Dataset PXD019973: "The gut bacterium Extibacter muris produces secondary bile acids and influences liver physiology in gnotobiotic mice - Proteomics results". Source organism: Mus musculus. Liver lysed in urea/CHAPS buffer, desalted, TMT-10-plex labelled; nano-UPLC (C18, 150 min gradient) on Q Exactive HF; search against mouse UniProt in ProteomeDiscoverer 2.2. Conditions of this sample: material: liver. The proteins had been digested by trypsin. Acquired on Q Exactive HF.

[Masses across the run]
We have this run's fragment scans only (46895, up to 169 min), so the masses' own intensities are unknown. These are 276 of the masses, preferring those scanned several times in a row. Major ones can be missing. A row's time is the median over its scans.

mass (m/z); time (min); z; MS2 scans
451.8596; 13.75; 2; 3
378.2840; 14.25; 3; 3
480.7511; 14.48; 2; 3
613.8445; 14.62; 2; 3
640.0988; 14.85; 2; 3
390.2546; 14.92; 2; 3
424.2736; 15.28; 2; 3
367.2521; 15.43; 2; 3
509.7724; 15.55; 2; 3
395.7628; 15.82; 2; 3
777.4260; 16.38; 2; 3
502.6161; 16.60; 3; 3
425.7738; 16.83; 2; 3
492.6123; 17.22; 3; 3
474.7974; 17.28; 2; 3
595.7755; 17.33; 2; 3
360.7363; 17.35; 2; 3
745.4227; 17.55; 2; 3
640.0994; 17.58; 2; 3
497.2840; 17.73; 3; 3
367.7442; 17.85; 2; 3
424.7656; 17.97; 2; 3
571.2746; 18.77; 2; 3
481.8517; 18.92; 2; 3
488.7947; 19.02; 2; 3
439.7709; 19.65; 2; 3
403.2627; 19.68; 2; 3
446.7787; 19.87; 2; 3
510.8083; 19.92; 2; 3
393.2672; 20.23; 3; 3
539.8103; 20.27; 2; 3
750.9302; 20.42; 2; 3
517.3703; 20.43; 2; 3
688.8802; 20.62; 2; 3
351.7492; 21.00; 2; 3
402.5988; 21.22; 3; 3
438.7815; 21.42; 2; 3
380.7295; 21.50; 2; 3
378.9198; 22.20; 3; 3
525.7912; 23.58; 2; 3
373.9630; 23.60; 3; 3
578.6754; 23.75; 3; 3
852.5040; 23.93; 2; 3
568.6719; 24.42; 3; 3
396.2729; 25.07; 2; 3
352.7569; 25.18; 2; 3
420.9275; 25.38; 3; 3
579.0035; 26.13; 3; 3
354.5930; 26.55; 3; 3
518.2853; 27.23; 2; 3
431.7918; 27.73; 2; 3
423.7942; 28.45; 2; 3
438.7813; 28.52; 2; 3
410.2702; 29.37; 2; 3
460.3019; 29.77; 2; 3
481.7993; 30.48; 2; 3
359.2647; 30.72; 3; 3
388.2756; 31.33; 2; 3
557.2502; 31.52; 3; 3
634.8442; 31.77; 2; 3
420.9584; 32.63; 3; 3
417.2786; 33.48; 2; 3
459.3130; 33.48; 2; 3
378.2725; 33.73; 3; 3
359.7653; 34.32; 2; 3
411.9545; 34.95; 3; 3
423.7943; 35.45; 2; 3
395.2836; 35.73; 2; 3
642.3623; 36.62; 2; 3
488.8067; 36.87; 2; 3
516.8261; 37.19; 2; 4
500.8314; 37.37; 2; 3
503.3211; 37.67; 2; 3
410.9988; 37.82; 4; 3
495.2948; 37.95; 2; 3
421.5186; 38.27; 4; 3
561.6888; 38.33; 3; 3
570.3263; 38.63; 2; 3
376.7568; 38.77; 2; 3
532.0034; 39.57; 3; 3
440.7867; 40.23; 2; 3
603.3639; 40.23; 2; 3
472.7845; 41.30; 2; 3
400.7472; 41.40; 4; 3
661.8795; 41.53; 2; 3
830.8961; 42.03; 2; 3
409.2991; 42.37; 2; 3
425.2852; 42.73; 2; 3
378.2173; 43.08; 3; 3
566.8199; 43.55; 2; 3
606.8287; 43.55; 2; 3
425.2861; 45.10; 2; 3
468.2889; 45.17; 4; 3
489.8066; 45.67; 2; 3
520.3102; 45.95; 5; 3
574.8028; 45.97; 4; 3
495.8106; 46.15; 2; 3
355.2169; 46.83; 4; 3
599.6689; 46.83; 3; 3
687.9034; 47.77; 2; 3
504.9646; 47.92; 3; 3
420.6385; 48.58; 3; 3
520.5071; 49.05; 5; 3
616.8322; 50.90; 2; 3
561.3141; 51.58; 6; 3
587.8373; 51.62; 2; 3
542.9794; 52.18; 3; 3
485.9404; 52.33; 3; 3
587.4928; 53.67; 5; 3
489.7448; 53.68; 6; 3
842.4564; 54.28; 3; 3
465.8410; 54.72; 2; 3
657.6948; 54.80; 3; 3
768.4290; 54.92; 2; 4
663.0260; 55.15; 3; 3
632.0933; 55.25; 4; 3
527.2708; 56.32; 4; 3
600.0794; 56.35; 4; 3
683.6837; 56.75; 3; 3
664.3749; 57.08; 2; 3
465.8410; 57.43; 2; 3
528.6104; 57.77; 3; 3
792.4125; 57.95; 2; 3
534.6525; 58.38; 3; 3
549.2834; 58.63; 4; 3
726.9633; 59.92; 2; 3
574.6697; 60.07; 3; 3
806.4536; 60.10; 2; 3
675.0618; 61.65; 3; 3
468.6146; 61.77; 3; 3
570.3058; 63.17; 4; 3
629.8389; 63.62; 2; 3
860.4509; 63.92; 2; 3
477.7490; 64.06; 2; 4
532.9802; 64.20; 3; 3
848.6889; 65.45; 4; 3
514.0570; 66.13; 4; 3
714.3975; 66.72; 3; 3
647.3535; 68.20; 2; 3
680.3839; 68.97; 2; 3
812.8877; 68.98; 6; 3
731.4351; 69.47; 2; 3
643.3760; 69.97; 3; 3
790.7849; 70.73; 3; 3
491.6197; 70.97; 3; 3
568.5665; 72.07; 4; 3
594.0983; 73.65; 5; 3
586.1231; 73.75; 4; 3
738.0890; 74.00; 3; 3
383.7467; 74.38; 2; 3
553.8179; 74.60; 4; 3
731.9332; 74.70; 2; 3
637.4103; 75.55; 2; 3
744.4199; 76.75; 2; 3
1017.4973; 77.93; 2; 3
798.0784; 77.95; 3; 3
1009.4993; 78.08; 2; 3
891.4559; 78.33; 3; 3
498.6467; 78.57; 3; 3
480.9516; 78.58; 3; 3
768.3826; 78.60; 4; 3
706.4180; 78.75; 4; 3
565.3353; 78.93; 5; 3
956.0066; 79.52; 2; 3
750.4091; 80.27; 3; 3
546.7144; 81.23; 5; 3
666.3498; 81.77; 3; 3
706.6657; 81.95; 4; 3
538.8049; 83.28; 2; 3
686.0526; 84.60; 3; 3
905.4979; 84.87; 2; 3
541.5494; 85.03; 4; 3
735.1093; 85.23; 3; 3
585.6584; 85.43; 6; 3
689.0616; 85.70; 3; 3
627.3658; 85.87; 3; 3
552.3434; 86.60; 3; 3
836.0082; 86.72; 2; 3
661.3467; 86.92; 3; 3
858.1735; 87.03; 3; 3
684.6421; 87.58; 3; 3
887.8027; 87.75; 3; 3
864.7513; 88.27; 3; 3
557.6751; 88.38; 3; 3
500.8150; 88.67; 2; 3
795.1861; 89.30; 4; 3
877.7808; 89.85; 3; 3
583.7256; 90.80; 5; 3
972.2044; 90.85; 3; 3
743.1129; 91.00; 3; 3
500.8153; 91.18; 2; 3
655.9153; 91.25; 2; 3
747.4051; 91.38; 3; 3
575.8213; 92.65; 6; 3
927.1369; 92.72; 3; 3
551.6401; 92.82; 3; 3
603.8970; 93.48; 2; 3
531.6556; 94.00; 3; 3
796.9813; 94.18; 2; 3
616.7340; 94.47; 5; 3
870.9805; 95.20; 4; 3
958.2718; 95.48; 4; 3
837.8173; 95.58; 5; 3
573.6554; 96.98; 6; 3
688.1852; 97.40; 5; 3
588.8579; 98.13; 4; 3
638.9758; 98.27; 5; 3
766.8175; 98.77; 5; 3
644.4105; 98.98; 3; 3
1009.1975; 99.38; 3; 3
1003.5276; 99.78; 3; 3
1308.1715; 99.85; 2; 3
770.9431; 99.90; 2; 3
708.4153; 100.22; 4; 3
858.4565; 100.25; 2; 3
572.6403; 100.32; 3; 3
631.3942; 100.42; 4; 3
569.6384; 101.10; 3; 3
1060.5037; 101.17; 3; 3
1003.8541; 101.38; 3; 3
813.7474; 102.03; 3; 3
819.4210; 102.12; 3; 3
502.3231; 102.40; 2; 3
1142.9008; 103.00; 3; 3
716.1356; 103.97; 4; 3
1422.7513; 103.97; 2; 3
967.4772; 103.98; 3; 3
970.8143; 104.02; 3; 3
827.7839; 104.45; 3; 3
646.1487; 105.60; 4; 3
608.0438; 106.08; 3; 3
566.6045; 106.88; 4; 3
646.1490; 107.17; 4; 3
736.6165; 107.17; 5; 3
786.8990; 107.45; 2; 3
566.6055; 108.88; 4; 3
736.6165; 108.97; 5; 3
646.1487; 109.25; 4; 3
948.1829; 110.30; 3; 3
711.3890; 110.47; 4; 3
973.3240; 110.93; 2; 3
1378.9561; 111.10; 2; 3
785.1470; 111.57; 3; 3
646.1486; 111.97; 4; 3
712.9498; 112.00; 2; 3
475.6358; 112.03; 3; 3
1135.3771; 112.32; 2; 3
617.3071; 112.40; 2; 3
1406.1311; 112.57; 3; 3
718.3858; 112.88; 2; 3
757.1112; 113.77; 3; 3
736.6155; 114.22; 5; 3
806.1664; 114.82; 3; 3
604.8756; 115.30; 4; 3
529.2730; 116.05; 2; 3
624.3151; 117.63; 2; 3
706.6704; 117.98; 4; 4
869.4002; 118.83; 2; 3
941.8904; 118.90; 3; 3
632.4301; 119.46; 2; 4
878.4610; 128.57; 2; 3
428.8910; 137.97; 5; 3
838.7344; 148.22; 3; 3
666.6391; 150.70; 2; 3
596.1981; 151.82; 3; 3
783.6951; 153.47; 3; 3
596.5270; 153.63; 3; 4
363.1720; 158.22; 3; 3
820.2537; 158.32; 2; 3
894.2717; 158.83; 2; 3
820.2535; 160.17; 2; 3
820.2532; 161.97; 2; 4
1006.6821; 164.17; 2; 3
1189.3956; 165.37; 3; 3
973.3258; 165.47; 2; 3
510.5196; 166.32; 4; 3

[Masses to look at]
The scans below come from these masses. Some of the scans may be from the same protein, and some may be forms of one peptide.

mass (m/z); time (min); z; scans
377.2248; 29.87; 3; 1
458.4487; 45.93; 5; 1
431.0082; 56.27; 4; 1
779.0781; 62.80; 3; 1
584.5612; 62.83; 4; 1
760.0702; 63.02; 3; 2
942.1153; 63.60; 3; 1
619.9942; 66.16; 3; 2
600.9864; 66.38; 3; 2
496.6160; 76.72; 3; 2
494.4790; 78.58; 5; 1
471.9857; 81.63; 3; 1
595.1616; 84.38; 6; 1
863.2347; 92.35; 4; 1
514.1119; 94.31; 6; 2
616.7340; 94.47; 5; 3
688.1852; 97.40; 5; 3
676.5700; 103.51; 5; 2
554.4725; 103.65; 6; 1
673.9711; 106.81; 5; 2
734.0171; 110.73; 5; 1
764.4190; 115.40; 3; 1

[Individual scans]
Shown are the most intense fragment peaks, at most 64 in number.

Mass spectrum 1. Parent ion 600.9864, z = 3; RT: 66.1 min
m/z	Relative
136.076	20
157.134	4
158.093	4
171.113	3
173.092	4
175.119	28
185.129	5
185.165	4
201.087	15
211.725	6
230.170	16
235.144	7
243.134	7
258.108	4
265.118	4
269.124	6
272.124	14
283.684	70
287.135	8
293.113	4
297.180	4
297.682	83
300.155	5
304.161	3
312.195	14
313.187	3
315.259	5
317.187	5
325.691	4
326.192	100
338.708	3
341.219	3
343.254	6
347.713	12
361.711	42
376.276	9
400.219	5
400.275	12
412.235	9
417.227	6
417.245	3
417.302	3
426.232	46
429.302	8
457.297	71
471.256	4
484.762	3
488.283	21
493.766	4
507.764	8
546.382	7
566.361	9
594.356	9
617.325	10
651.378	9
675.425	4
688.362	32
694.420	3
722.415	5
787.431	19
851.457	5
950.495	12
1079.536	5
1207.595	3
Annotation: y(1) +R = 175.119, y(2) +E = 304.161, y(3) +L = 417.245, y(4) +A = 488.283, y(5) +E = 617.325, y(6) +A = 688.362, y(7) +V = 787.431, y(8) +Y = 950.495, y(9) +E = 1079.536, y(11) +GA = 1207.595, b(1) +(+229.16)-I = 343.254, b(2) +G = 400.275, b(3) +G = 457.297, b(4) +H = 594.356, b(4)^2 = 297.682, b(5) +G = 651.378, b(5)^2 = 326.192, b(6) +A = 722.415, b(6)^2 = 361.711, b(7) +E = 851.457, b(7)^2 = 426.232, b(8)^2 +Y = 507.764, y(1)-17 = 158.093, y(2)-17 = 287.135, y(3)-17 = 400.219, y(4)-17 = 471.256, b(5)-18^2 = 317.187, b(7)-18^2 = 417.227, a(1) = 315.259, a(3) = 429.302, a(4) = 566.361, a(6) = 694.420, internal-AL-28 = 157.134, internal-VA = 171.113, internal-AE-28 = 173.092, internal-AL = 185.129, internal-AE = 201.087, internal-LE = 243.134, internal-GAE = 258.108, internal-EY-28 = 265.118, internal-AEA = 272.124, internal-EY = 293.113, internal-VAE = 300.155, immonium Y = 136.076, tag ion = 230.170
Best match: (+229.16)-IGGHGAEYVAEALER - firm, 99%
From: a variant or close relative of Hemoglobin subunit alpha (Hba, P01942)

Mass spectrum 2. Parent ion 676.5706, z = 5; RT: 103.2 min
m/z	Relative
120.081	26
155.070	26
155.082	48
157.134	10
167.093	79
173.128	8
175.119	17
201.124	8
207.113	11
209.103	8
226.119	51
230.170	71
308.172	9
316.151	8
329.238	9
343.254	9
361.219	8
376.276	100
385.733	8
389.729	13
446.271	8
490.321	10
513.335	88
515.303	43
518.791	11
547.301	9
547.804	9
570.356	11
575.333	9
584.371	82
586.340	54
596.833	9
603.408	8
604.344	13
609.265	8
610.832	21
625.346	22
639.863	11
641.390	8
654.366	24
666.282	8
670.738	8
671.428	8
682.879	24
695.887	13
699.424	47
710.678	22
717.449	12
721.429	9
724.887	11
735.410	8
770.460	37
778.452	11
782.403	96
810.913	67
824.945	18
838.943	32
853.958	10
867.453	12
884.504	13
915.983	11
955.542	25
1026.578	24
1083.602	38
Annotation: y(1) +K(+229.16) = 376.276, y(2) +H = 513.335, y(3) +A = 584.371, y(4) +H(+57.02) = 778.452, y(4)^2 = 389.729, y(5)^2 +L = 446.271, y(7)^2 +SD = 547.301, y(10)^2 +SAL = 682.879, b(1) +(+229.16)-V = 329.238, b(3) +AD = 515.303, b(4) +A = 586.340, b(5) +L = 699.424, b(6) +A = 770.460, b(7) +N = 884.504, b(8) +A = 955.542, b(9) +A = 1026.578, b(10) +G = 1083.602, b(11)^2 +H = 610.832, b(13)^2 +LD = 724.887, b(14)^2 +D = 782.403, b(15)^2 +L = 838.943, b(17)^2 +PG = 915.983, a(5) = 671.428, internal-PG = 155.082, internal-LS-28 = 173.128, internal-LS = 201.124, internal-AH = 209.103, internal-PGA = 226.119, internal-LH(+57.02) = 308.172, internal-LSD = 316.151, tag ion = 230.170, y(7)^2 iso1 = 547.804
Best match: (+229.16)-VADALANAAGHLDDLPGALSALSDLH(+57.02)AHK(+229.16) - fair, 70%
From: a variant or close relative of Hemoglobin subunit alpha (Hba, P01942), if the peptide is right

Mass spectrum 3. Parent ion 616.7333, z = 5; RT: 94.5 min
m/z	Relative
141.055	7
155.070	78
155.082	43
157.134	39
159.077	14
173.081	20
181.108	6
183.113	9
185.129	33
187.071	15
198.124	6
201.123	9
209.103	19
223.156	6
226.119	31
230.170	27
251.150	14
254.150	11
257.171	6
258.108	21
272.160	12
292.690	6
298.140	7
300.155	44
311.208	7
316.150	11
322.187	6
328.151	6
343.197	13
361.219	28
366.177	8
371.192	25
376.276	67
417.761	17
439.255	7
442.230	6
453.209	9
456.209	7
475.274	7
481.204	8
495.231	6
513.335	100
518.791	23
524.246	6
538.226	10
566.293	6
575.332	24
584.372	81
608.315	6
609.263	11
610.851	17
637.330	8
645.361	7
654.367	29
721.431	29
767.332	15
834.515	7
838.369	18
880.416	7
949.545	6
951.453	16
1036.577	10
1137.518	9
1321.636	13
Annotation: y(1) +K(+229.16) = 376.276, y(2) +H = 513.335, y(2)^2 = 257.171, y(3) +A = 584.372, y(3)^2 = 292.690, y(4) +H = 721.431, y(4)^2 = 361.219, y(5) +L = 834.515, y(5)^2 = 417.761, y(6) +D = 949.545, y(6)^2 = 475.274, y(7) +S = 1036.577, y(7)^2 = 518.791, y(8)^2 +L = 575.332, y(9)^2 +A = 610.851, y(10)^2 +S = 654.367, b(2) +IA = 185.129, b(3) +D = 300.155, b(4) +A = 371.192, b(14) = 1321.636, y(10)-18^2 = 645.361, a(2) = 157.134, a(3) = 272.160, a(4) = 343.197, internal-PG = 155.082, internal-AS = 159.077, internal-HA-28 = 181.108, internal-LS-18 = 183.113, internal-AD = 187.071, internal-LS = 201.123, internal-HA = 209.103, internal-HL-28 = 223.156, internal-PGA = 226.119, internal-HL = 251.150, internal-ADA = 258.108, internal-LSD-18 = 298.140, internal-LSD = 316.150, internal-LHA = 322.187, internal-HLD = 366.177, internal-SDLH = 453.209, internal-HLDD = 481.204, tag ion = 230.170
Best match: IADALASAAGHLDDLPGALSALSDLHAHK(+229.16) - firm, 99%
From: a variant or close relative of Hemoglobin subunit alpha (Hba, P01942)

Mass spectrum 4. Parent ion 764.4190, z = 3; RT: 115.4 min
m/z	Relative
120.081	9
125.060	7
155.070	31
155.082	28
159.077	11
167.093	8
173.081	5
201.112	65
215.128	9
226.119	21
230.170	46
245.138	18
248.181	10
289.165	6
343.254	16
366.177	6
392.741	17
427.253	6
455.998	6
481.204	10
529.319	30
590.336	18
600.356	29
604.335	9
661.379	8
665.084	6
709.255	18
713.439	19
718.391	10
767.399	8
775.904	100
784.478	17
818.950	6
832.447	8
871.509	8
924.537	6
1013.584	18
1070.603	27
Annotation: b(1) +(+229.16)-I = 343.254, b(3) +AD = 529.319, b(4) +A = 600.356, b(5) +L = 713.439, b(6) +A = 784.478, b(7) +S = 871.509, b(9) +AA = 1013.584, b(10) +G = 1070.603, b(11)^2 +H = 604.335, b(13)^2 +LD = 718.391, b(14)^2 +D = 775.904, b(15)^2 +L = 832.447, b(8)-18 = 924.537, internal-PG = 155.082, internal-AS = 159.077, internal-PGA = 226.119, internal-HLD = 366.177, internal-HLDD = 481.204, tag ion = 230.170
Best match: (+229.16)-IADALASAAGHLDDLPGALSAL - firm, 99%
From: a variant or close relative of Hemoglobin subunit alpha (Hba, P01942)

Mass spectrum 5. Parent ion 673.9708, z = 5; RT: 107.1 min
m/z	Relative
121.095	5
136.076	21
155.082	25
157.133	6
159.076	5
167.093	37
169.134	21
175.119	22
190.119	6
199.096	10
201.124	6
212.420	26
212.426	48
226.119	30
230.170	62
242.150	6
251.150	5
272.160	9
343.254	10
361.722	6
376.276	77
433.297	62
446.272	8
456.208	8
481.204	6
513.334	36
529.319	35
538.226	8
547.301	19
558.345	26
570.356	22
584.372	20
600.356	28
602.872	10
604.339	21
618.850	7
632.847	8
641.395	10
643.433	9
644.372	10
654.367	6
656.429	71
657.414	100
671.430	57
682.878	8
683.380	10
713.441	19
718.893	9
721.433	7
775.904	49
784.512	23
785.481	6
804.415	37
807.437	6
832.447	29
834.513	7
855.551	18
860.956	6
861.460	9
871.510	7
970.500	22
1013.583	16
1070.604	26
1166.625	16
Annotation: y(1) +K(+229.16) = 376.276, y(2) +H = 513.334, y(3) +A = 584.372, y(4) +H = 721.433, y(5) +L = 834.513, y(10)^2 = 654.367, y(22)^3 = 832.447, y(23)^3 +S = 861.460, b(1) +(+229.16)-I = 343.254, b(3) +AD = 529.319, b(4) +A = 600.356, b(5) +L = 713.441, b(7) +AS = 871.510, b(9) +AA = 1013.583, b(10) +G = 1070.604, b(11)^2 +H(+57.02) = 632.847, b(14)^2 +LDD = 804.415, b(15)^2 +L = 860.956, internal-PGA = 226.119, internal-GAL = 242.150, internal-LAS = 272.160, internal-H(+57.02)LDD = 538.226, tag ion = 230.170
Best match: (+229.16)-IADALASAAGH(+57.02)LDDLPGALSALSDLHAHK(+229.16) - speculative, 30%; else (+229.16)-IADALASAAGHLDDLPGALSALSDLH(+57.02)AHK(+229.16) - speculative, 25%; else (+229.16)-IADALASAAGHLDDLPGALSALSD(+57.02)LHAHK(+229.16) - speculative, 15%
From: a variant or close relative of Hemoglobin subunit alpha (Hba, P01942), if the peptide is right

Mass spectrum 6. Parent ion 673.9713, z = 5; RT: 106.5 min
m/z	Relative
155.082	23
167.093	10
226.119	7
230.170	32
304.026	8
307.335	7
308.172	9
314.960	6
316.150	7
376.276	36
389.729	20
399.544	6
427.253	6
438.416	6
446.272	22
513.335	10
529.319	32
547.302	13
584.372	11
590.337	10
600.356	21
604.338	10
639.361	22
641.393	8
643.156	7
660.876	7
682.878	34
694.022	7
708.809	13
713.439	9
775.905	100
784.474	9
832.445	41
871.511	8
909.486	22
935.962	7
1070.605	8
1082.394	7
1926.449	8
Compared with scan 3, the neutral mass is about 286.19 Da heavier. Recurring here: that scan's y(1), y(2) and y(3).
Annotation: y(1) +K(+229.16) = 376.276, y(2) +H = 513.335, y(3) +A = 584.372, y(4)^2 +H(+57.02) = 389.729, y(5)^2 +L = 446.272, y(7)^2 +SD = 547.302, y(9)^2 +AL = 639.361, y(10)^2 +S = 682.878, b(3) +(+229.16)-IAD = 529.319, b(4) +A = 600.356, b(5) +L = 713.439, b(6) +A = 784.474, b(7) +S = 871.511, b(10) +AAG = 1070.605, b(11)^2 +H = 604.338, b(12)^2 +L = 660.876, b(14)^2 +DD = 775.905, b(15)^2 +L = 832.445, b(17)^2 +PG = 909.486, internal-PG = 155.082, internal-PGA = 226.119, internal-LH(+57.02) = 308.172, internal-LSD = 316.150, tag ion = 230.170
Best match: (+229.16)-IADALASAAGHLDDLPGALSALSDLH(+57.02)AHK(+229.16) - fair, 70%
From: a variant or close relative of Hemoglobin subunit alpha (Hba, P01942), if the peptide is right

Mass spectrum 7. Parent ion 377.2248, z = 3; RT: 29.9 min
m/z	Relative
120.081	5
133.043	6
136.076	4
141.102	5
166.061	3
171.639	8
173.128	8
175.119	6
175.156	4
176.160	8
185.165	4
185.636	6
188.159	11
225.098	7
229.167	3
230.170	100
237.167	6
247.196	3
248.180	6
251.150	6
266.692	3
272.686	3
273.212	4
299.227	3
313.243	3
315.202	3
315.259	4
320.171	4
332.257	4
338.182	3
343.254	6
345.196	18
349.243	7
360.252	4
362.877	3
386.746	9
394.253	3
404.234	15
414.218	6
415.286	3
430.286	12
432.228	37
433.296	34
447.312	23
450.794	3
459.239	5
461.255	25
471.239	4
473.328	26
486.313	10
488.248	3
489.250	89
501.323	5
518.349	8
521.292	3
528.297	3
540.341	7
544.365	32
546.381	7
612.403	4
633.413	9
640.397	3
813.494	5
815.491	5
Annotation: y(2) +AK(+229.16) = 447.312, y(3) +P = 544.365, y(3)^2 = 272.686, b(1) +(+229.16)-D = 345.196, b(2) +S = 432.228, b(3) +G = 489.250, y(2)-17 = 430.286, b(2)-18 = 414.218, b(3)-18 = 471.239, a(2) = 404.234, a(3) = 461.255, tag ion = 230.170
Best match: (+229.16)-DSGPPAK(+229.16) - good, 90%
From: Nuclear ubiquitous casein and cyclin-dependent kinase substrate 1 (Nucks1, Q80XU3)

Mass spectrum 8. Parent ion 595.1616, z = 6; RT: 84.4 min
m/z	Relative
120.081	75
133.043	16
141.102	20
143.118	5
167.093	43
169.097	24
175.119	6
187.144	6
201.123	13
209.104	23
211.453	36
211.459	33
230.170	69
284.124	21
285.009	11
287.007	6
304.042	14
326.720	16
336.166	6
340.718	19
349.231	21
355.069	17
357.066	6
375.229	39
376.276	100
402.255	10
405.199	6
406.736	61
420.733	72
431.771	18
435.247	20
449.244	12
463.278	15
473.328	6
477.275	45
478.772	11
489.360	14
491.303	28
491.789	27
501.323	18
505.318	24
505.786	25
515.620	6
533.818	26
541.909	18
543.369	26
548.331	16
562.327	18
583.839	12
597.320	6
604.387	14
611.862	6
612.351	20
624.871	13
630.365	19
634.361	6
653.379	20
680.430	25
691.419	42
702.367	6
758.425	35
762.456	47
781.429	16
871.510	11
Annotation: y(1) +K(+229.16) = 376.276, y(2) +D = 491.303, y(3) +L = 604.387, y(4) +S = 691.419, y(5) +A = 762.456, y(6)^2 +H(+57.02) = 478.772, y(9)^2 +PAV = 612.351, b(3) +(+229.16)-LLS = 543.369, b(4) +H = 680.430, b(4)^2 = 340.718, b(5)^2 +C(+57.02) = 420.733, b(6)^2 +L = 477.275, b(7)^2 +L = 533.818, b(9)-18^2 = 624.871, internal-PAD = 284.124, immonium F = 120.081, immonium C(cam) = 133.043, tag ion = 230.170
Best match: (+229.16)-LLSHC(+57.02)LLVTLASHHPADFTPAVH(+57.02)ASLDK(+229.16) - speculative, 20%; else (+229.16)-LLSHC(+57.02)LLVTLASH(+57.02)HPADFTPAVHASLDK(+229.16) - speculative, 5%; else (+229.16)-LLSHC(+57.02)LLVTLASHH(+57.02)PADFTPAVHASLDK(+229.16) - speculative, 5%
From: Hemoglobin subunit alpha (Hba, P01942) (or a close relative), if the peptide is right

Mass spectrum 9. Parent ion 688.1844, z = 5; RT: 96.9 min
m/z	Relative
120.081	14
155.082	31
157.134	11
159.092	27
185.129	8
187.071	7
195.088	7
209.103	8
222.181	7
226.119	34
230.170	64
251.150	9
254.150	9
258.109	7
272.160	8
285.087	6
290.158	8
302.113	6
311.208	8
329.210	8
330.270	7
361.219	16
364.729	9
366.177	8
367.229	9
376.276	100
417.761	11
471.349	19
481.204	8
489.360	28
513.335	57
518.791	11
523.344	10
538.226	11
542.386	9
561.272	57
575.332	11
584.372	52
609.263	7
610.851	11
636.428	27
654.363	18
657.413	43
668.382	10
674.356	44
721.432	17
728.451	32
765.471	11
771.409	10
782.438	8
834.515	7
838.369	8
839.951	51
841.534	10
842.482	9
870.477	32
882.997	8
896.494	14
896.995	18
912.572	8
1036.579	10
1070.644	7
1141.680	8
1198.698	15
Against scan 3, this peptide measures about 357.26 Da heavier. Shared peaks include scan 3's y(4)^2, y(5), y(5)^2, y(7), y(7)^2, y(8)^2, y(9)^2 and y(10)^2. Shifted by that mass: scan 3's b(2) to 542.386 (b(3) here), b(3) to 657.413 (b(4) here), b(4) to 728.451 (b(5) here).
Annotation: y(1) +K(+229.16) = 376.276, y(2) +H = 513.335, y(3) +A = 584.372, y(4) +H = 721.432, y(4)^2 = 361.219, y(5) +L = 834.515, y(5)^2 = 417.761, y(7) +SD = 1036.579, y(7)^2 = 518.791, y(8)^2 +L = 575.332, y(9)^2 +A = 610.851, y(10)^2 +S = 654.363, b(2) +K(+229.16)I = 471.349, b(3) +A = 542.386, b(4) +D = 657.413, b(4)^2 = 329.210, b(5) +A = 728.451, b(5)^2 = 364.729, b(6) +L = 841.534, b(7) +A = 912.572, b(9) +SA = 1070.644, b(10) +A = 1141.680, b(11) +G = 1198.698, b(12)^2 +H = 668.382, b(14)^2 +LD = 782.438, b(15)^2 +D = 839.951, b(16)^2 +L = 896.494, a(1) = 330.270, internal-PG = 155.082, internal-IA-28 = 157.134, internal-IA = 185.129, internal-AD = 187.071, internal-GH = 195.088, internal-HA = 209.103, internal-PGA = 226.119, internal-HL = 251.150, internal-LAS-18 = 254.150, internal-ADA = 258.109, internal-LAS = 272.160, internal-HLD = 366.177, internal-HLDD = 481.204, tag ion = 230.170, b(16)^2 iso1 = 896.995
Best match: K(+229.16)IADALASAAGHLDDLPGALSALSDLHAHK(+229.16) - fair, 65%; else (+229.16)-KIADALASAAGHLDDLPGALSALSDLHAHK(+229.16) - speculative, 35%
From: a variant or close relative of Hemoglobin subunit alpha (Hba, P01942)

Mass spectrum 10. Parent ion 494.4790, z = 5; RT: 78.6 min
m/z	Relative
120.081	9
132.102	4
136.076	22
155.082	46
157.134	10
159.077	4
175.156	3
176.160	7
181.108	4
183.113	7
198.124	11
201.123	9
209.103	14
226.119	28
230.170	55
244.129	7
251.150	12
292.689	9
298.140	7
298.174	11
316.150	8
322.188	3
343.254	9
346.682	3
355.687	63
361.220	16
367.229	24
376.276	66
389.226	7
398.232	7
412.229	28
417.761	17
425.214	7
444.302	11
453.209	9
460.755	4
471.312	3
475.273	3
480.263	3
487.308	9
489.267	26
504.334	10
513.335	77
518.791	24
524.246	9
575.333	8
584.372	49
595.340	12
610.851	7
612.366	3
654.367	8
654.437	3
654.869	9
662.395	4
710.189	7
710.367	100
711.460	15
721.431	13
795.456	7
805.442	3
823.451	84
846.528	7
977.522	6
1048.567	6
Against scan 3, the neutral mass is about 611.27 Da lighter. Shared peaks include scan 3's y(4), y(4)^2, y(5)^2, y(6)^2, y(7)^2, y(8)^2, y(9)^2 and y(10)^2. Moved by the same mass: that scan's b(14) to 710.367 (b(4) here).
Annotation: y(1) +K(+229.16) = 376.276, y(2) +H = 513.335, y(3) +A = 584.372, y(3)^2 = 292.689, y(4) +H = 721.431, y(4)^2 = 361.220, y(5)^2 +L = 417.761, y(6)^2 +D = 475.273, y(7)^2 +S = 518.791, y(8)^2 +L = 575.333, y(9)^2 +A = 610.851, y(10)^2 +S = 654.367, b(1) +(+229.16)-H = 367.229, b(3) +LD = 595.340, b(3)^2 = 298.174, b(4) +D = 710.367, b(4)^2 = 355.687, b(5) +L = 823.451, b(5)^2 = 412.229, b(6)^2 +P = 460.755, b(7) +G = 977.522, b(7)^2 = 489.267, b(8) +A = 1048.567, b(4)-18^2 = 346.682, b(5)-18 = 805.442, b(7)-18^2 = 480.263, a(5) = 795.456, internal-PG = 155.082, internal-SA = 159.077, internal-HA-28 = 181.108, internal-LS-18 = 183.113, internal-LS = 201.123, internal-HA = 209.103, internal-PGA = 226.119, internal-LH = 251.150, internal-LSD-18 = 298.140, internal-LSD = 316.150, internal-LHA = 322.188, internal-SDLH = 453.209, tag ion = 230.170, y(10)^2 iso1 = 654.869
Best match: (+229.16)-HLDDLPGALSALSDLHAHK(+229.16) - firm, 99%
From: Hemoglobin subunit alpha (Hba, P01942) (or a close relative)

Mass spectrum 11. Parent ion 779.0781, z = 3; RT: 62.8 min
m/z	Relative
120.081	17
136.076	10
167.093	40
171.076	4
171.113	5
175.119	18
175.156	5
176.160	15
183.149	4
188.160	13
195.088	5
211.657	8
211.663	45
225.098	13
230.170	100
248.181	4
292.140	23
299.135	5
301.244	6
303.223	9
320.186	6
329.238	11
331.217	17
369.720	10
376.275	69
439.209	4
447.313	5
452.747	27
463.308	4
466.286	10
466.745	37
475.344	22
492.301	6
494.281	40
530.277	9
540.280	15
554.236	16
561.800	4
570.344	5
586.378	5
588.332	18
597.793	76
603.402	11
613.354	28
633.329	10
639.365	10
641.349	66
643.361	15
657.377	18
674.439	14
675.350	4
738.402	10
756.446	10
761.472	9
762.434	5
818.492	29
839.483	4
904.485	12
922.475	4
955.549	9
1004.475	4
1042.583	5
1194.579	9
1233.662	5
Annotation: y(1) +K(+229.16) = 376.275, y(2) +V = 475.344, y(3) +Q = 603.402, y(4) +A = 674.439, y(5) +S = 761.472, y(6) +G = 818.492, y(7) +H = 955.549, y(8) +S = 1042.583, b(1) +(+229.16)-T = 331.217, b(2) +Y = 494.281, b(3) +F = 641.349, b(4) +P = 738.402, b(5)^2 +H(+57.02) = 466.745, b(6)^2 +F = 540.280, b(7) +D = 1194.579, b(7)^2 = 597.793, y(3)-17 = 586.378, a(1) = 303.223, a(2) = 466.286, a(3) = 613.354, internal-HG-28 = 167.093, internal-HG = 195.088, internal-SH = 225.098, internal-PH(+57.02) = 292.140, internal-FPH(+57.02) = 439.209, internal-PH(+57.02)FD = 554.236, immonium F = 120.081, immonium Y = 136.076, tag ion = 230.170
Best match: (+229.16)-TYFPH(+57.02)FDVSHGSAQVK(+229.16) - good, 90%
From: Hemoglobin subunit alpha (Hba, P01942) (or a close relative)

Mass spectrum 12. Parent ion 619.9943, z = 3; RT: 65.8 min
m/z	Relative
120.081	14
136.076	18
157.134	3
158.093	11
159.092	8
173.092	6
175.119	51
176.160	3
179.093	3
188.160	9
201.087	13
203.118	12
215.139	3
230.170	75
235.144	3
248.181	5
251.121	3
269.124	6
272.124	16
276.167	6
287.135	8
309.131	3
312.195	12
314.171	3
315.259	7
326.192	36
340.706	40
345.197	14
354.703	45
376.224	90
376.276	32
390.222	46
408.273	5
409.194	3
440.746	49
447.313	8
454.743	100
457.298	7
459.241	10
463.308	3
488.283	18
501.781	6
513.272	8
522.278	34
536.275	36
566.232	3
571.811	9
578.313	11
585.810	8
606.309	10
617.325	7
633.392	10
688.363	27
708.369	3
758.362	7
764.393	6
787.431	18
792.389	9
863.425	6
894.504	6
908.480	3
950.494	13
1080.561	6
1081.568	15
Compared with scan 1, the neutral mass is about 57.02 Da heavier. Recurring here: scan 1's b(3), y(1), y(4), y(5), y(6), y(7) and y(8). Moved by the same mass, divided by the ion's charge: that scan's b(4)^2 to 326.192, b(5)^2 to 354.703, b(6)^2 to 390.222, b(7) to 908.480, b(7)^2 to 454.743.
Annotation: y(1) +R = 175.119, y(4) +ALE = 488.283, y(5) +E = 617.325, y(6) +A = 688.363, y(7) +V = 787.431, y(8) +Y = 950.494, y(14)^2 = 758.362, b(3) +(+229.16)-IGG = 457.298, b(4)^2 +H(+57.02) = 326.192, b(5)^2 +G = 354.703, b(6)^2 +A = 390.222, b(7) +E = 908.480, b(7)^2 = 454.743, b(8)^2 +Y = 536.275, b(9)^2 +V = 585.810, y(1)-17 = 158.093, y(2)-17 = 287.135, a(1) = 315.259, internal-AE-28 = 173.092, internal-AE = 201.087, internal-AEA = 272.124, internal-GGH(+57.02) = 309.131, internal-EAL = 314.171, immonium Y = 136.076, tag ion = 230.170
Best match: (+229.16)-IGGH(+57.02)GAEYVAEALER - fair, 75%
From: a variant or close relative of Hemoglobin subunit alpha (Hba, P01942), if the peptide is right

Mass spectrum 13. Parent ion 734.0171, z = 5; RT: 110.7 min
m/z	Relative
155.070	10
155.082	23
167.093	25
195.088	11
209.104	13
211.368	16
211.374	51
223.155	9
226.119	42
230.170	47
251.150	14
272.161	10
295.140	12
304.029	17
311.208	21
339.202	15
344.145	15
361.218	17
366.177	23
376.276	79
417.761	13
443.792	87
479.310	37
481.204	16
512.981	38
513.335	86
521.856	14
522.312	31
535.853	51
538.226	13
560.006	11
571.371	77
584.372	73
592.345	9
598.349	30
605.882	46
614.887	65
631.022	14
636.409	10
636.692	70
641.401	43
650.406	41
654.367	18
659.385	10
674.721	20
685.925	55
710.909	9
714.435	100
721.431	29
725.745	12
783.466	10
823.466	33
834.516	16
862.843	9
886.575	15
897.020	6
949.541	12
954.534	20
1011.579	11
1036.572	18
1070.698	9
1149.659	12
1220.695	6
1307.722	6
Against scan 3, the neutral mass is about 586.42 Da heavier. Shared peaks include that scan's y(3), y(4), y(4)^2, y(5), y(5)^2, y(6), y(7) and y(10)^2. Shifted by that mass: that scan's b(3) to 886.575 (b(4) here).
Annotation: y(1) +K(+229.16) = 376.276, y(2) +H = 513.335, y(3) +A = 584.372, y(4) +H = 721.431, y(4)^2 = 361.218, y(5) +L = 834.516, y(5)^2 = 417.761, y(6) +D = 949.541, y(7) +S = 1036.572, y(8) +L = 1149.659, y(9) +A = 1220.695, y(10) +S = 1307.722, y(10)^2 = 654.367, y(11)^2 +L = 710.909, y(14)^2 +PGA = 823.466, b(4) = 886.575, b(4)^2 = 443.792, b(5)^2 +A = 479.310, b(6) +L = 1070.698, b(6)^2 = 535.853, b(7)^2 +A = 571.371, b(8)^2 +S = 614.887, b(9)^2 +A = 650.406, b(10)^2 +A = 685.925, b(11)^2 +G = 714.435, b(12)^3 +H = 522.312, b(13)^3 +L = 560.006, b(14)^2 +D = 897.020, b(14)^3 = 598.349, b(15)^2 +D = 954.534, b(15)^3 = 636.692, b(18)^3 +LPG = 725.745, b(8)-18^2 = 605.882, b(9)-18^2 = 641.401, internal-PG = 155.082, internal-GH-28 = 167.093, internal-GH = 195.088, internal-HA = 209.104, internal-HL-28 = 223.155, internal-PGA = 226.119, internal-HL = 251.150, internal-LAS = 272.161, internal-LPGA = 339.202, internal-LDD = 344.145, internal-HLD = 366.177, internal-HLDD = 481.204, tag ion = 230.170
Best match: (+229.16)-K(+229.16)IADALASAAGHLDDLPGALSALSDLHAHK(+229.16) - firm, 99%
From: a variant or close relative of Hemoglobin subunit alpha (Hba, P01942)

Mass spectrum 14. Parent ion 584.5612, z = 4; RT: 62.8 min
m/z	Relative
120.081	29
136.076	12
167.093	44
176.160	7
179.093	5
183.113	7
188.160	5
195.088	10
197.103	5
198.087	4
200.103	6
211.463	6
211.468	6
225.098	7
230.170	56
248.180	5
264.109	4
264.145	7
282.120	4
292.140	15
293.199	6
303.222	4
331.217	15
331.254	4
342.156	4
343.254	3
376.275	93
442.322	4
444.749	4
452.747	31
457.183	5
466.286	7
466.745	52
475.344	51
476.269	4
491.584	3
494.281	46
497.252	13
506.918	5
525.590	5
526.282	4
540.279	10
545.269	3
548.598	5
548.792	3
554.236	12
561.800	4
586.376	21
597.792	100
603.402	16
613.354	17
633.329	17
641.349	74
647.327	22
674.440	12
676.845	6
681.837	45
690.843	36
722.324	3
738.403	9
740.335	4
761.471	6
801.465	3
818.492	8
The same neutral mass as scan 11, in a different charge state and at about the same time. Shared peaks include scan 11's b(6)^2, b(7)^2, y(1), y(2), y(3), y(4), y(5) and y(6).
Annotation: y(1) +K(+229.16) = 376.275, y(2) +V = 475.344, y(3) +Q = 603.402, y(4) +A = 674.440, y(5) +S = 761.471, y(6) +G = 818.492, b(1) +(+229.16)-T = 331.217, b(2) +Y = 494.281, b(3) +F = 641.349, b(4) +P = 738.403, b(5)^2 +H(+57.02) = 466.745, b(6)^2 +F = 540.279, b(7)^2 +D = 597.792, b(8)^2 +V = 647.327, b(9)^2 +S = 690.843, b(11)^3 +HG = 525.590, y(3)-17 = 586.376, y(6)-17 = 801.465, b(2)-18 = 476.269, b(9)-18^2 = 681.837, a(1) = 303.222, a(2) = 466.286, a(3) = 613.354, internal-HG-28 = 167.093, internal-HG = 195.088, internal-SH-28 = 197.103, internal-AQ = 200.103, internal-SH = 225.098, internal-SHG-18 = 264.109, internal-PH(+57.02)-28 = 264.145, internal-SHG = 282.120, internal-PH(+57.02) = 292.140, internal-H(+57.02)F = 342.156, internal-H(+57.02)FD = 457.183, internal-PH(+57.02)FD = 554.236, internal-PH(+57.02)FDVS = 740.335, immonium F = 120.081, immonium Y = 136.076, tag ion = 230.170
Best match: (+229.16)-TYFPH(+57.02)FDVSHGSAQVK(+229.16) - good, 90%
From: Hemoglobin subunit alpha (Hba, P01942) (or a close relative)

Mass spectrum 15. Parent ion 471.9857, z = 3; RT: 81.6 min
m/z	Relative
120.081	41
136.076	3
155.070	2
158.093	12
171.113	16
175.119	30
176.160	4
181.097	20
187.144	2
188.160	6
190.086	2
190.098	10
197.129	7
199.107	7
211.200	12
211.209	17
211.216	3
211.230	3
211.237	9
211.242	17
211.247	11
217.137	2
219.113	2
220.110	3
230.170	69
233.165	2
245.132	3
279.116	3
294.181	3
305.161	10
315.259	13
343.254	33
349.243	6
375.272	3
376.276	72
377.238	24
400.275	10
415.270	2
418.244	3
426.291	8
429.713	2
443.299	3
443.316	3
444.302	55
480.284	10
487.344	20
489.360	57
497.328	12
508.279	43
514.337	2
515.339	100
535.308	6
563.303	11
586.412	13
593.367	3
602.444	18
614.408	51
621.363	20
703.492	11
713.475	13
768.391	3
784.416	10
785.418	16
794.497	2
Annotation: y(1) +K(+229.16) = 376.276, y(2) +L = 489.360, y(3) +L = 602.444, y(4) +T = 703.492, b(1) +(+229.16)-I = 343.254, b(2) +T = 444.302, b(3) +A = 515.339, b(4) +V = 614.408, b(2)-18 = 426.291, b(3)-18 = 497.328, b(6)-18 = 794.497, a(1) = 315.259, a(3) = 487.344, a(4) = 586.412, internal-AV = 171.113, internal-PT-18 = 181.097, internal-VP = 197.129, internal-PT = 199.107, tag ion = 230.170
Best match: (+229.16)-ITAVPTLLK(+229.16) - firm, 99%
From: Thioredoxin domain-containing protein 17 (Txndc17, Q9CQM5)

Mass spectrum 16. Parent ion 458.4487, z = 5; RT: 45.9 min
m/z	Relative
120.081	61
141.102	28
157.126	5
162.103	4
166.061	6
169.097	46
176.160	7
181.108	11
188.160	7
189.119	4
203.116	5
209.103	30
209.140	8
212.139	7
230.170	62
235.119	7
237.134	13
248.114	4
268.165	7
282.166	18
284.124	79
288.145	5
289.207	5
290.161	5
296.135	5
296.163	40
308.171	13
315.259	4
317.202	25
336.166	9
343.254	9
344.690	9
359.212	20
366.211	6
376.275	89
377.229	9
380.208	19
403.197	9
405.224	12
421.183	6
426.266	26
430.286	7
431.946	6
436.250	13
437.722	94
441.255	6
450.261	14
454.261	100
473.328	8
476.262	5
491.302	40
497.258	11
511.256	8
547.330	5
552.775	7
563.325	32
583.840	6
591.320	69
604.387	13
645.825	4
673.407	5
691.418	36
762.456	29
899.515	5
Annotation: y(1) +K(+229.16) = 376.275, y(2) +D = 491.302, y(3) +L = 604.387, y(4) +S = 691.418, y(5) +A = 762.456, y(6) +H = 899.515, y(6)^2 = 450.261, y(9)^2 +PAV = 583.840, b(1) +(+229.16)-S = 317.202, b(2) +H = 454.261, b(3) +H = 591.320, b(3)^2 = 296.163, b(4)^2 +P = 344.690, b(5)^2 +A = 380.208, b(6)^2 +D = 437.722, b(7)^2 +F = 511.256, b(10)^2 +TPA = 645.825, y(4)-18 = 673.407, y(6)-18^2 = 441.255, b(2)-18 = 436.250, b(8)-18^2 = 552.775, a(1) = 289.207, a(2) = 426.266, a(3) = 563.325, internal-PA-28 = 141.102, internal-PA = 169.097, internal-HA-28 = 181.108, internal-HA = 209.103, internal-VH-28 = 209.140, internal-HP = 235.119, internal-VH = 237.134, internal-PAV = 268.165, internal-PAD = 284.124, internal-HAS = 296.135, internal-AVH = 308.171, internal-PAVH = 405.224, internal-HPAD = 421.183, internal-PAVHA = 476.262, immonium F = 120.081, tag ion = 230.170
Best match: (+229.16)-SHHPADFTPAVHASLDK(+229.16) - firm, 99%
From: Hemoglobin subunit alpha (Hba, P01942) (or a close relative)

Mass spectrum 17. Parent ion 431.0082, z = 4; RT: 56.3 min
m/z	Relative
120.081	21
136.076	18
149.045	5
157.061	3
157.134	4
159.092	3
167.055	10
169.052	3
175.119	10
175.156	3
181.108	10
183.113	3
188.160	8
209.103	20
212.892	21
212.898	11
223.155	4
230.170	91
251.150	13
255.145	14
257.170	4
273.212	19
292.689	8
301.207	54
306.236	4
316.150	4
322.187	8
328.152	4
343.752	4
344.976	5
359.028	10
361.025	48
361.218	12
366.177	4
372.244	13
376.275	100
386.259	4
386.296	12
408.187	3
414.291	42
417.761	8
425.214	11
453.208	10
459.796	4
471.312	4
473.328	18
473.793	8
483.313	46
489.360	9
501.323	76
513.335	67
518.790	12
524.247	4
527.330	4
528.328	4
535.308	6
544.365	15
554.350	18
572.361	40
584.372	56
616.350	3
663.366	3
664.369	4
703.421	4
Compared with scan 10, this peptide measures about 747.35 Da lighter. Shared peaks include scan 10's y(1), y(2), y(3), y(3)^2, y(4)^2, y(5)^2 and y(7)^2. Moved by the same mass: scan 10's b(8) to 301.207 (b(1) here).
Annotation: y(1) +K(+229.16) = 376.275, y(2) +H = 513.335, y(2)^2 = 257.170, y(3) +A = 584.372, y(3)^2 = 292.689, y(4)^2 +H = 361.218, y(5)^2 +L = 417.761, y(7)^2 +SD = 518.790, b(1) +(+229.16)-A = 301.207, b(2) +L = 414.291, b(3) +S = 501.323, b(4) +A = 572.361, y(4)-18 = 703.421, b(3)-18 = 483.313, b(4)-18 = 554.350, b(11)-18^2 = 664.369, a(1) = 273.212, a(2) = 386.296, a(3) = 473.328, a(4) = 544.365, internal-HA-28 = 181.108, internal-HA = 209.103, internal-LH-28 = 223.155, internal-LH = 251.150, internal-LSD = 316.150, internal-LHA = 322.187, internal-DLH = 366.177, internal-SDLH = 453.208, tag ion = 230.170
Best match: (+229.16)-ALSALSDLHAHK(+229.16) - firm, 99%
From: Hemoglobin subunit alpha (Hba, P01942) (or a close relative)

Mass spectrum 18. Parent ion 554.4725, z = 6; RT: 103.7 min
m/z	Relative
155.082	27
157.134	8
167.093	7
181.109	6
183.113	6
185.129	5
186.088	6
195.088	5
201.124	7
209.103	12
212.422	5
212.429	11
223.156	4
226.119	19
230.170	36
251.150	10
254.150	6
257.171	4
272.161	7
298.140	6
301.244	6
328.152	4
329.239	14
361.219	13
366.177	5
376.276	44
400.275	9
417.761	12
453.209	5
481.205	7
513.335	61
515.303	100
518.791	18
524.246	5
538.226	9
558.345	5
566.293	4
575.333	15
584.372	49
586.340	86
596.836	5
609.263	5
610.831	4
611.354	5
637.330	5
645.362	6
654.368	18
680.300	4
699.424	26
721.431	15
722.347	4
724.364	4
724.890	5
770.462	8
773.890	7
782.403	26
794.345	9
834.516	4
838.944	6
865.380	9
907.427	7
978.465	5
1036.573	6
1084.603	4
Relative to scan 10, the neutral mass is about 853.43 Da heavier. Shared peaks include that scan's y(2), y(3), y(4), y(4)^2, y(5)^2, y(7)^2, y(8)^2 and y(10)^2. Moved by the same mass, divided by the ion's charge: that scan's b(3)^2 to 724.890 (b(13)^2 here), b(4)^2 to 782.403 (b(14)^2 here), b(5)^2 to 838.944 (b(15)^2 here).
Annotation: y(1) +K(+229.16) = 376.276, y(2) +H = 513.335, y(2)^2 = 257.171, y(3) +A = 584.372, y(4) +H = 721.431, y(4)^2 = 361.219, y(5) +L = 834.516, y(5)^2 = 417.761, y(7) +SD = 1036.573, y(7)^2 = 518.791, y(8)^2 +L = 575.333, y(10)^2 +SA = 654.368, b(1) +(+229.16)-V = 329.239, b(2) +A = 400.275, b(3) +D = 515.303, b(4) +A = 586.340, b(5) +L = 699.424, b(6) +A = 770.462, b(11)^2 = 610.831, b(13)^2 +LD = 724.890, b(14)^2 +D = 782.403, b(15)^2 +L = 838.944, y(10)-18^2 = 645.362, b(14)-17^2 = 773.890, a(1) = 301.244, a(4) = 558.345, internal-PG = 155.082, internal-AL-28 = 157.134, internal-GH-28 = 167.093, internal-HA-28 = 181.109, internal-LS-18 = 183.113, internal-AL = 185.129, internal-AN = 186.088, internal-GH = 195.088, internal-LS = 201.124, internal-HA = 209.103, internal-HL-28 = 223.156, internal-PGA = 226.119, internal-HL = 251.150, internal-ALS-18 = 254.150, internal-ALS = 272.161, internal-HLD = 366.177, internal-SDLH = 453.209, internal-HLDD = 481.205, tag ion = 230.170
Best match: (+229.16)-VADALANAAGHLDDLPGALSALSDLHAHK(+229.16) - firm, 99%
From: a variant or close relative of Hemoglobin subunit alpha (Hba, P01942)

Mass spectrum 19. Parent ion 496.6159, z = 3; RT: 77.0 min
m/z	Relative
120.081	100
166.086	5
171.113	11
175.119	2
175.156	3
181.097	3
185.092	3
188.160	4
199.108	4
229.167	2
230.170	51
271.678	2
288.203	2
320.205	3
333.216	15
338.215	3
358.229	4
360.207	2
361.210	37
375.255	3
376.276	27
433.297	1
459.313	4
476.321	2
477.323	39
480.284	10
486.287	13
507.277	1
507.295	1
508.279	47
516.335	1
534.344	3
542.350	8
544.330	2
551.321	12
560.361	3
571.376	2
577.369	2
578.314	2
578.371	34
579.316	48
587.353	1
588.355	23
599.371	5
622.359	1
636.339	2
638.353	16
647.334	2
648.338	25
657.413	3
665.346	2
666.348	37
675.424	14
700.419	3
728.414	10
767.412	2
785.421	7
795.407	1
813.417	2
Annotation: y(1) +K(+229.16) = 376.276, y(2) +T = 477.323, y(3) +T = 578.371, y(4) +P = 675.424, y(4)^2 = 338.215, b(1) +(+229.16)-M = 361.210, b(2) +F = 508.279, b(3) +A = 579.316, b(4) +S = 666.348, b(5) +F = 813.417, y(2)-18 = 459.313, y(3)-18 = 560.361, y(4)-18 = 657.413, b(4)-18 = 648.338, b(5)-18 = 795.407, a(1) = 333.216, a(2) = 480.284, a(3) = 551.321, a(4) = 638.353, a(5) = 785.421, internal-PT-28 = 171.113, internal-PT-18 = 181.097, internal-PT = 199.108, immonium F = 120.081, tag ion = 230.170
Best match: (+229.16)-MFASFPTTK(+229.16) - firm, 99%
From: Hemoglobin subunit alpha (Hba, P01942) (or a close relative)

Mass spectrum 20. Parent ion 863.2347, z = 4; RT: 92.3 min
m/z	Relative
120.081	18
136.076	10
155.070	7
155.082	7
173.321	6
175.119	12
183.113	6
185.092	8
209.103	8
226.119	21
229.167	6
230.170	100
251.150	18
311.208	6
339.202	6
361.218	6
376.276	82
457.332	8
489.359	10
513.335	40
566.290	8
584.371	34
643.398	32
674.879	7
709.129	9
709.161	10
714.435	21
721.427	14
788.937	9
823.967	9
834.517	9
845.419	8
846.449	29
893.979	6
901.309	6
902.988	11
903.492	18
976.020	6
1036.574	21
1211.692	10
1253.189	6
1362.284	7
Against scan 18, the neutral mass is about 128.12 Da heavier. Shared peaks include scan 18's y(1), y(2), y(3), y(4), y(4)^2, y(5) and y(7). Moved by the same mass, divided by the ion's charge: that scan's b(11)^2 to 674.879 (b(12)^2 here), b(13)^2 to 788.937 (b(14)^2 here), b(14)^2 to 846.449 (b(15)^2 here), b(15)^2 to 902.988 (b(16)^2 here).
Annotation: y(1) +K(+229.16) = 376.276, y(2) +H = 513.335, y(3) +A = 584.371, y(4) +H = 721.427, y(4)^2 = 361.218, y(5) +L = 834.517, y(7) +SD = 1036.574, b(2) +(+229.16)-KV = 457.332, b(2)^2 = 229.167, b(4) +AD = 643.398, b(5) +A = 714.435, b(11) = 1211.692, b(12)^2 +H = 674.879, b(14)^2 +LD = 788.937, b(15)^2 +D = 846.449, b(16)^2 +L = 902.988, b(16)-18^2 = 893.979, internal-PG = 155.082, internal-HA = 209.103, internal-PGA = 226.119, internal-HL = 251.150, internal-LPGA = 339.202, tag ion = 230.170, b(16)^2 iso1 = 903.492
Best match: (+229.16)-KVADALANAAGHLDDLPGALSALSDLHAHK(+229.16) - fair, 80%; else K(+229.16)VADALANAAGHLDDLPGALSALSDLHAHK(+229.16) - speculative, 5%
From: a variant or close relative of Hemoglobin subunit alpha (Hba, P01942)

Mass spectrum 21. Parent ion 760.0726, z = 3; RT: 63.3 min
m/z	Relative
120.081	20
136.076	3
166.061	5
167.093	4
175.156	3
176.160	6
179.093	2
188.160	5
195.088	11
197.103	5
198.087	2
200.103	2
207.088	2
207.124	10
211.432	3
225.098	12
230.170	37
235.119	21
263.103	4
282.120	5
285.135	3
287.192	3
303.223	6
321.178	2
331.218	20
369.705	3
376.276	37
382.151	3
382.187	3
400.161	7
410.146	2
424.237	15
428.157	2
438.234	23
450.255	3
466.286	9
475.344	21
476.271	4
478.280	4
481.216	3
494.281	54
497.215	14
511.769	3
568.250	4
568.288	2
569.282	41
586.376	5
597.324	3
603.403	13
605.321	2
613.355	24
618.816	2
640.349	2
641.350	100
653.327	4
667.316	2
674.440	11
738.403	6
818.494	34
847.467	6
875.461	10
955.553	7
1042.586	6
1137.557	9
Compared with scan 11, this peptide measures about 57.02 Da lighter. Shared peaks include that scan's b(4), y(1), y(2), y(3), y(4), y(6), y(7) and y(8). Shifted by that mass, divided by the ion's charge: that scan's b(5)^2 to 438.234, b(6)^2 to 511.769, b(7) to 1137.557, b(7)^2 to 569.282.
Annotation: y(1) +K(+229.16) = 376.276, y(2) +V = 475.344, y(3) +Q = 603.403, y(4) +A = 674.440, y(6) +GS = 818.494, y(7) +H = 955.553, y(7)^2 = 478.280, y(8) +S = 1042.586, b(1) +(+229.16)-T = 331.218, b(2) +Y = 494.281, b(3) +F = 641.350, b(4) +P = 738.403, b(5) +H = 875.461, b(5)^2 = 438.234, b(6)^2 +F = 511.769, b(7) +D = 1137.557, b(7)^2 = 569.282, b(8)^2 +V = 618.816, y(3)-17 = 586.376, b(2)-18 = 476.271, b(9)-18^2 = 653.327, a(1) = 303.223, a(2) = 466.286, a(3) = 613.355, a(5) = 847.467, internal-HG-28 = 167.093, internal-HG = 195.088, internal-SH-28 = 197.103, internal-AQ = 200.103, internal-SH-18 = 207.088, internal-PH-28 = 207.124, internal-SH = 225.098, internal-PH = 235.119, internal-FD = 263.103, internal-SHG = 282.120, internal-HF = 285.135, internal-FPH = 382.187, internal-HFD = 400.161, internal-PHFD = 497.215, immonium F = 120.081, immonium Y = 136.076, tag ion = 230.170
Best match: (+229.16)-TYFPHFDVSHGSAQVK(+229.16) - firm, 99%
From: Hemoglobin subunit alpha (Hba, P01942) (or a close relative)

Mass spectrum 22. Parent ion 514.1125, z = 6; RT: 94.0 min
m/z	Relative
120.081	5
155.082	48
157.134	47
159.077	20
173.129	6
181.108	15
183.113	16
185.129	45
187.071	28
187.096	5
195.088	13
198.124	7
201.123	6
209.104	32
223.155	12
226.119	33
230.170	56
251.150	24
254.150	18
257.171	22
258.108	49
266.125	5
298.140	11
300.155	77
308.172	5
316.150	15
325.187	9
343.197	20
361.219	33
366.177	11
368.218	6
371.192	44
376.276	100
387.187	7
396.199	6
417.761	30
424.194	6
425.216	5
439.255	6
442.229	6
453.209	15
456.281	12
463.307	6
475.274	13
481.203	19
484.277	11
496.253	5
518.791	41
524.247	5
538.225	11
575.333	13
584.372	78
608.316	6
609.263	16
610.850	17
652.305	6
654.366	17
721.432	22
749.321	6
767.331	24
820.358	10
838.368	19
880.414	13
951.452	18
Same neutral mass as scan 3, in a different charge state and at about the same time. The peaks in common include scan 3's y(4), y(4)^2, y(5)^2, y(6)^2, y(7)^2, y(8)^2, y(9)^2 and y(10)^2.
Annotation: y(1) +K(+229.16) = 376.276, y(2)^2 +H = 257.171, y(3) +A = 584.372, y(4) +H = 721.432, y(4)^2 = 361.219, y(5)^2 +L = 417.761, y(6)^2 +D = 475.274, y(7)^2 +S = 518.791, y(8)^2 +L = 575.333, y(9)^2 +A = 610.850, y(10)^2 +S = 654.366, b(2) +IA = 185.129, b(3) +D = 300.155, b(4) +A = 371.192, b(5) +L = 484.277, a(2) = 157.134, a(4) = 343.197, a(5) = 456.281, internal-PG = 155.082, internal-AS = 159.077, internal-LS-28 = 173.129, internal-HA-28 = 181.108, internal-LS-18 = 183.113, internal-AD = 187.071, internal-GH = 195.088, internal-LS = 201.123, internal-HA = 209.104, internal-HL-28 = 223.155, internal-PGA = 226.119, internal-HL = 251.150, internal-ADA = 258.108, internal-AGH = 266.125, internal-LSD-18 = 298.140, internal-GHL = 308.172, internal-LSD = 316.150, internal-HLD = 366.177, internal-ALSD = 387.187, internal-SDLH = 453.209, internal-HLDD = 481.203, tag ion = 230.170
Best match: IADALASAAGHLDDLPGALSALSDLHAHK(+229.16) - firm, 99%
From: a variant or close relative of Hemoglobin subunit alpha (Hba, P01942)

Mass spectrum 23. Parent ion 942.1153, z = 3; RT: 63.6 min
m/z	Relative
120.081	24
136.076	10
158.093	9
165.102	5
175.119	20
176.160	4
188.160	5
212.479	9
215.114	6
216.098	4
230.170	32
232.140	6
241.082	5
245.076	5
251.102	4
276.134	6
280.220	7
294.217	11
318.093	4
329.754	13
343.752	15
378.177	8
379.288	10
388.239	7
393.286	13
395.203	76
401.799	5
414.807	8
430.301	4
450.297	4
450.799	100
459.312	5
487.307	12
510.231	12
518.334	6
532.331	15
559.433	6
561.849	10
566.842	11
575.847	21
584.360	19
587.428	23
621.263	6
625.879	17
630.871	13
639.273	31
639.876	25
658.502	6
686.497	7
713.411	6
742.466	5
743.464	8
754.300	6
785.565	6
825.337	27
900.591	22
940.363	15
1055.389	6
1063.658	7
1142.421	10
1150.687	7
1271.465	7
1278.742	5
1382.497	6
Annotation: y(1) +R = 175.119, y(2) +G = 232.140, y(3) +Y = 395.203, y(4) +D = 510.231, y(5) +E = 639.273, y(6) +D = 754.300, y(7) +A = 825.337, y(8) +D = 940.363, y(9) +D = 1055.389, y(10) +S = 1142.421, y(11) +E = 1271.465, b(1) +(+229.16)-K(+229.16) = 587.428, b(1)^2 = 294.217, b(2) +V = 686.497, b(2)^2 = 343.752, b(3) +V = 785.565, b(3)^2 = 393.286, b(4) +D = 900.591, b(4)^2 = 450.799, b(5) +Y = 1063.658, b(5)^2 = 532.331, b(6) +S = 1150.687, b(6)^2 = 575.847, b(7) +Q = 1278.742, b(7)^2 = 639.876, b(8)^2 +F = 713.411, y(1)-17 = 158.093, y(2)-17 = 215.114, y(3)-17 = 378.177, y(5)-18 = 621.263, y(12)-17 = 1382.497, b(6)-18^2 = 566.842, b(7)-18^2 = 630.871, a(1) = 559.433, a(2) = 658.502, internal-SQ = 216.098, internal-DE = 245.076, internal-YS = 251.102, internal-QF = 276.134, internal-SDD = 318.093, immonium F = 120.081, immonium Y = 136.076, tag ion = 230.170
Best match: (+229.16)-K(+229.16)VVDYSQFQESDDADEDYGR - firm, 99%
From: Nuclear ubiquitous casein and cyclin-dependent kinase substrate 1 (Nucks1, Q80XU3)

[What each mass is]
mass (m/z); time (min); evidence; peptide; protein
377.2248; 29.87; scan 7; (+229.16)-DSGPPAK(+229.16); Nucks1
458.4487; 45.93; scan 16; (+229.16)-SHHPADFTPAVHASLDK(+229.16); Hba (or a close relative)
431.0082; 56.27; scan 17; (+229.16)-ALSALSDLHAHK(+229.16); Hba (or a close relative)
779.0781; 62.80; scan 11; (+229.16)-TYFPH(+57.02)FDVSHGSAQVK(+229.16); Hba (or a close relative)
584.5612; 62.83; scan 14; (+229.16)-TYFPH(+57.02)FDVSHGSAQVK(+229.16); Hba (or a close relative)
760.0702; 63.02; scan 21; (+229.16)-TYFPHFDVSHGSAQVK(+229.16); Hba (or a close relative)
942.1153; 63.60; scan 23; (+229.16)-K(+229.16)VVDYSQFQESDDADEDYGR; Nucks1
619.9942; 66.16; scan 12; (+229.16)-IGGH(+57.02)GAEYVAEALER (uncertain); a variant or close relative of Hba, if the peptide is right
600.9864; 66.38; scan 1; (+229.16)-IGGHGAEYVAEALER; a variant or close relative of Hba
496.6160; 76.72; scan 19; (+229.16)-MFASFPTTK(+229.16); Hba (or a close relative)
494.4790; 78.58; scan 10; (+229.16)-HLDDLPGALSALSDLHAHK(+229.16); Hba (or a close relative)
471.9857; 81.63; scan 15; (+229.16)-ITAVPTLLK(+229.16); Txndc17
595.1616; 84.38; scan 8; (+229.16)-LLSHC(+57.02)LLVTLASHHPADFTPAVH(+57.02)ASLDK(+229.16) (only a guess); Hba (or a close relative), if the peptide is right
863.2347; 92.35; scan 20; (+229.16)-KVADALANAAGHLDDLPGALSALSDLHAHK(+229.16) (site uncertain); a variant or close relative of Hba
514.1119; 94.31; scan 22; IADALASAAGHLDDLPGALSALSDLHAHK(+229.16); a variant or close relative of Hba
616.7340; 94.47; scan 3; IADALASAAGHLDDLPGALSALSDLHAHK(+229.16); a variant or close relative of Hba
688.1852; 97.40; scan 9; K(+229.16)IADALASAAGHLDDLPGALSALSDLHAHK(+229.16) (site uncertain); a variant or close relative of Hba
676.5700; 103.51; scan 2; (+229.16)-VADALANAAGHLDDLPGALSALSDLH(+57.02)AHK(+229.16) (uncertain); a variant or close relative of Hba, if the peptide is right
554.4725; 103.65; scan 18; (+229.16)-VADALANAAGHLDDLPGALSALSDLHAHK(+229.16); a variant or close relative of Hba
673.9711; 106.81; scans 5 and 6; (+229.16)-IADALASAAGHLDDLPGALSALSDLH(+57.02)AHK(+229.16) (uncertain); a variant or close relative of Hba, if the peptide is right
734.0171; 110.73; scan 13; (+229.16)-K(+229.16)IADALASAAGHLDDLPGALSALSDLHAHK(+229.16); a variant or close relative of Hba
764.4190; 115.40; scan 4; (+229.16)-IADALASAAGHLDDLPGALSAL; a variant or close relative of Hba

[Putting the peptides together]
- Scans 1, 3, 4, 9, 10, 11, 13, 14, 16, 17, 18, 19, 20, 21 and 22: 11 peptides of Hemoglobin subunit alpha (Hba, P01942) or of its close relatives. Scans 2, 5, 6, 8 and 12 may belong here too.
- Scans 7 and 23: 2 peptides of Nuclear ubiquitous casein and cyclin-dependent kinase substrate 1 (Nucks1, Q80XU3). These scans cover residues 9-35 of its 234 residues.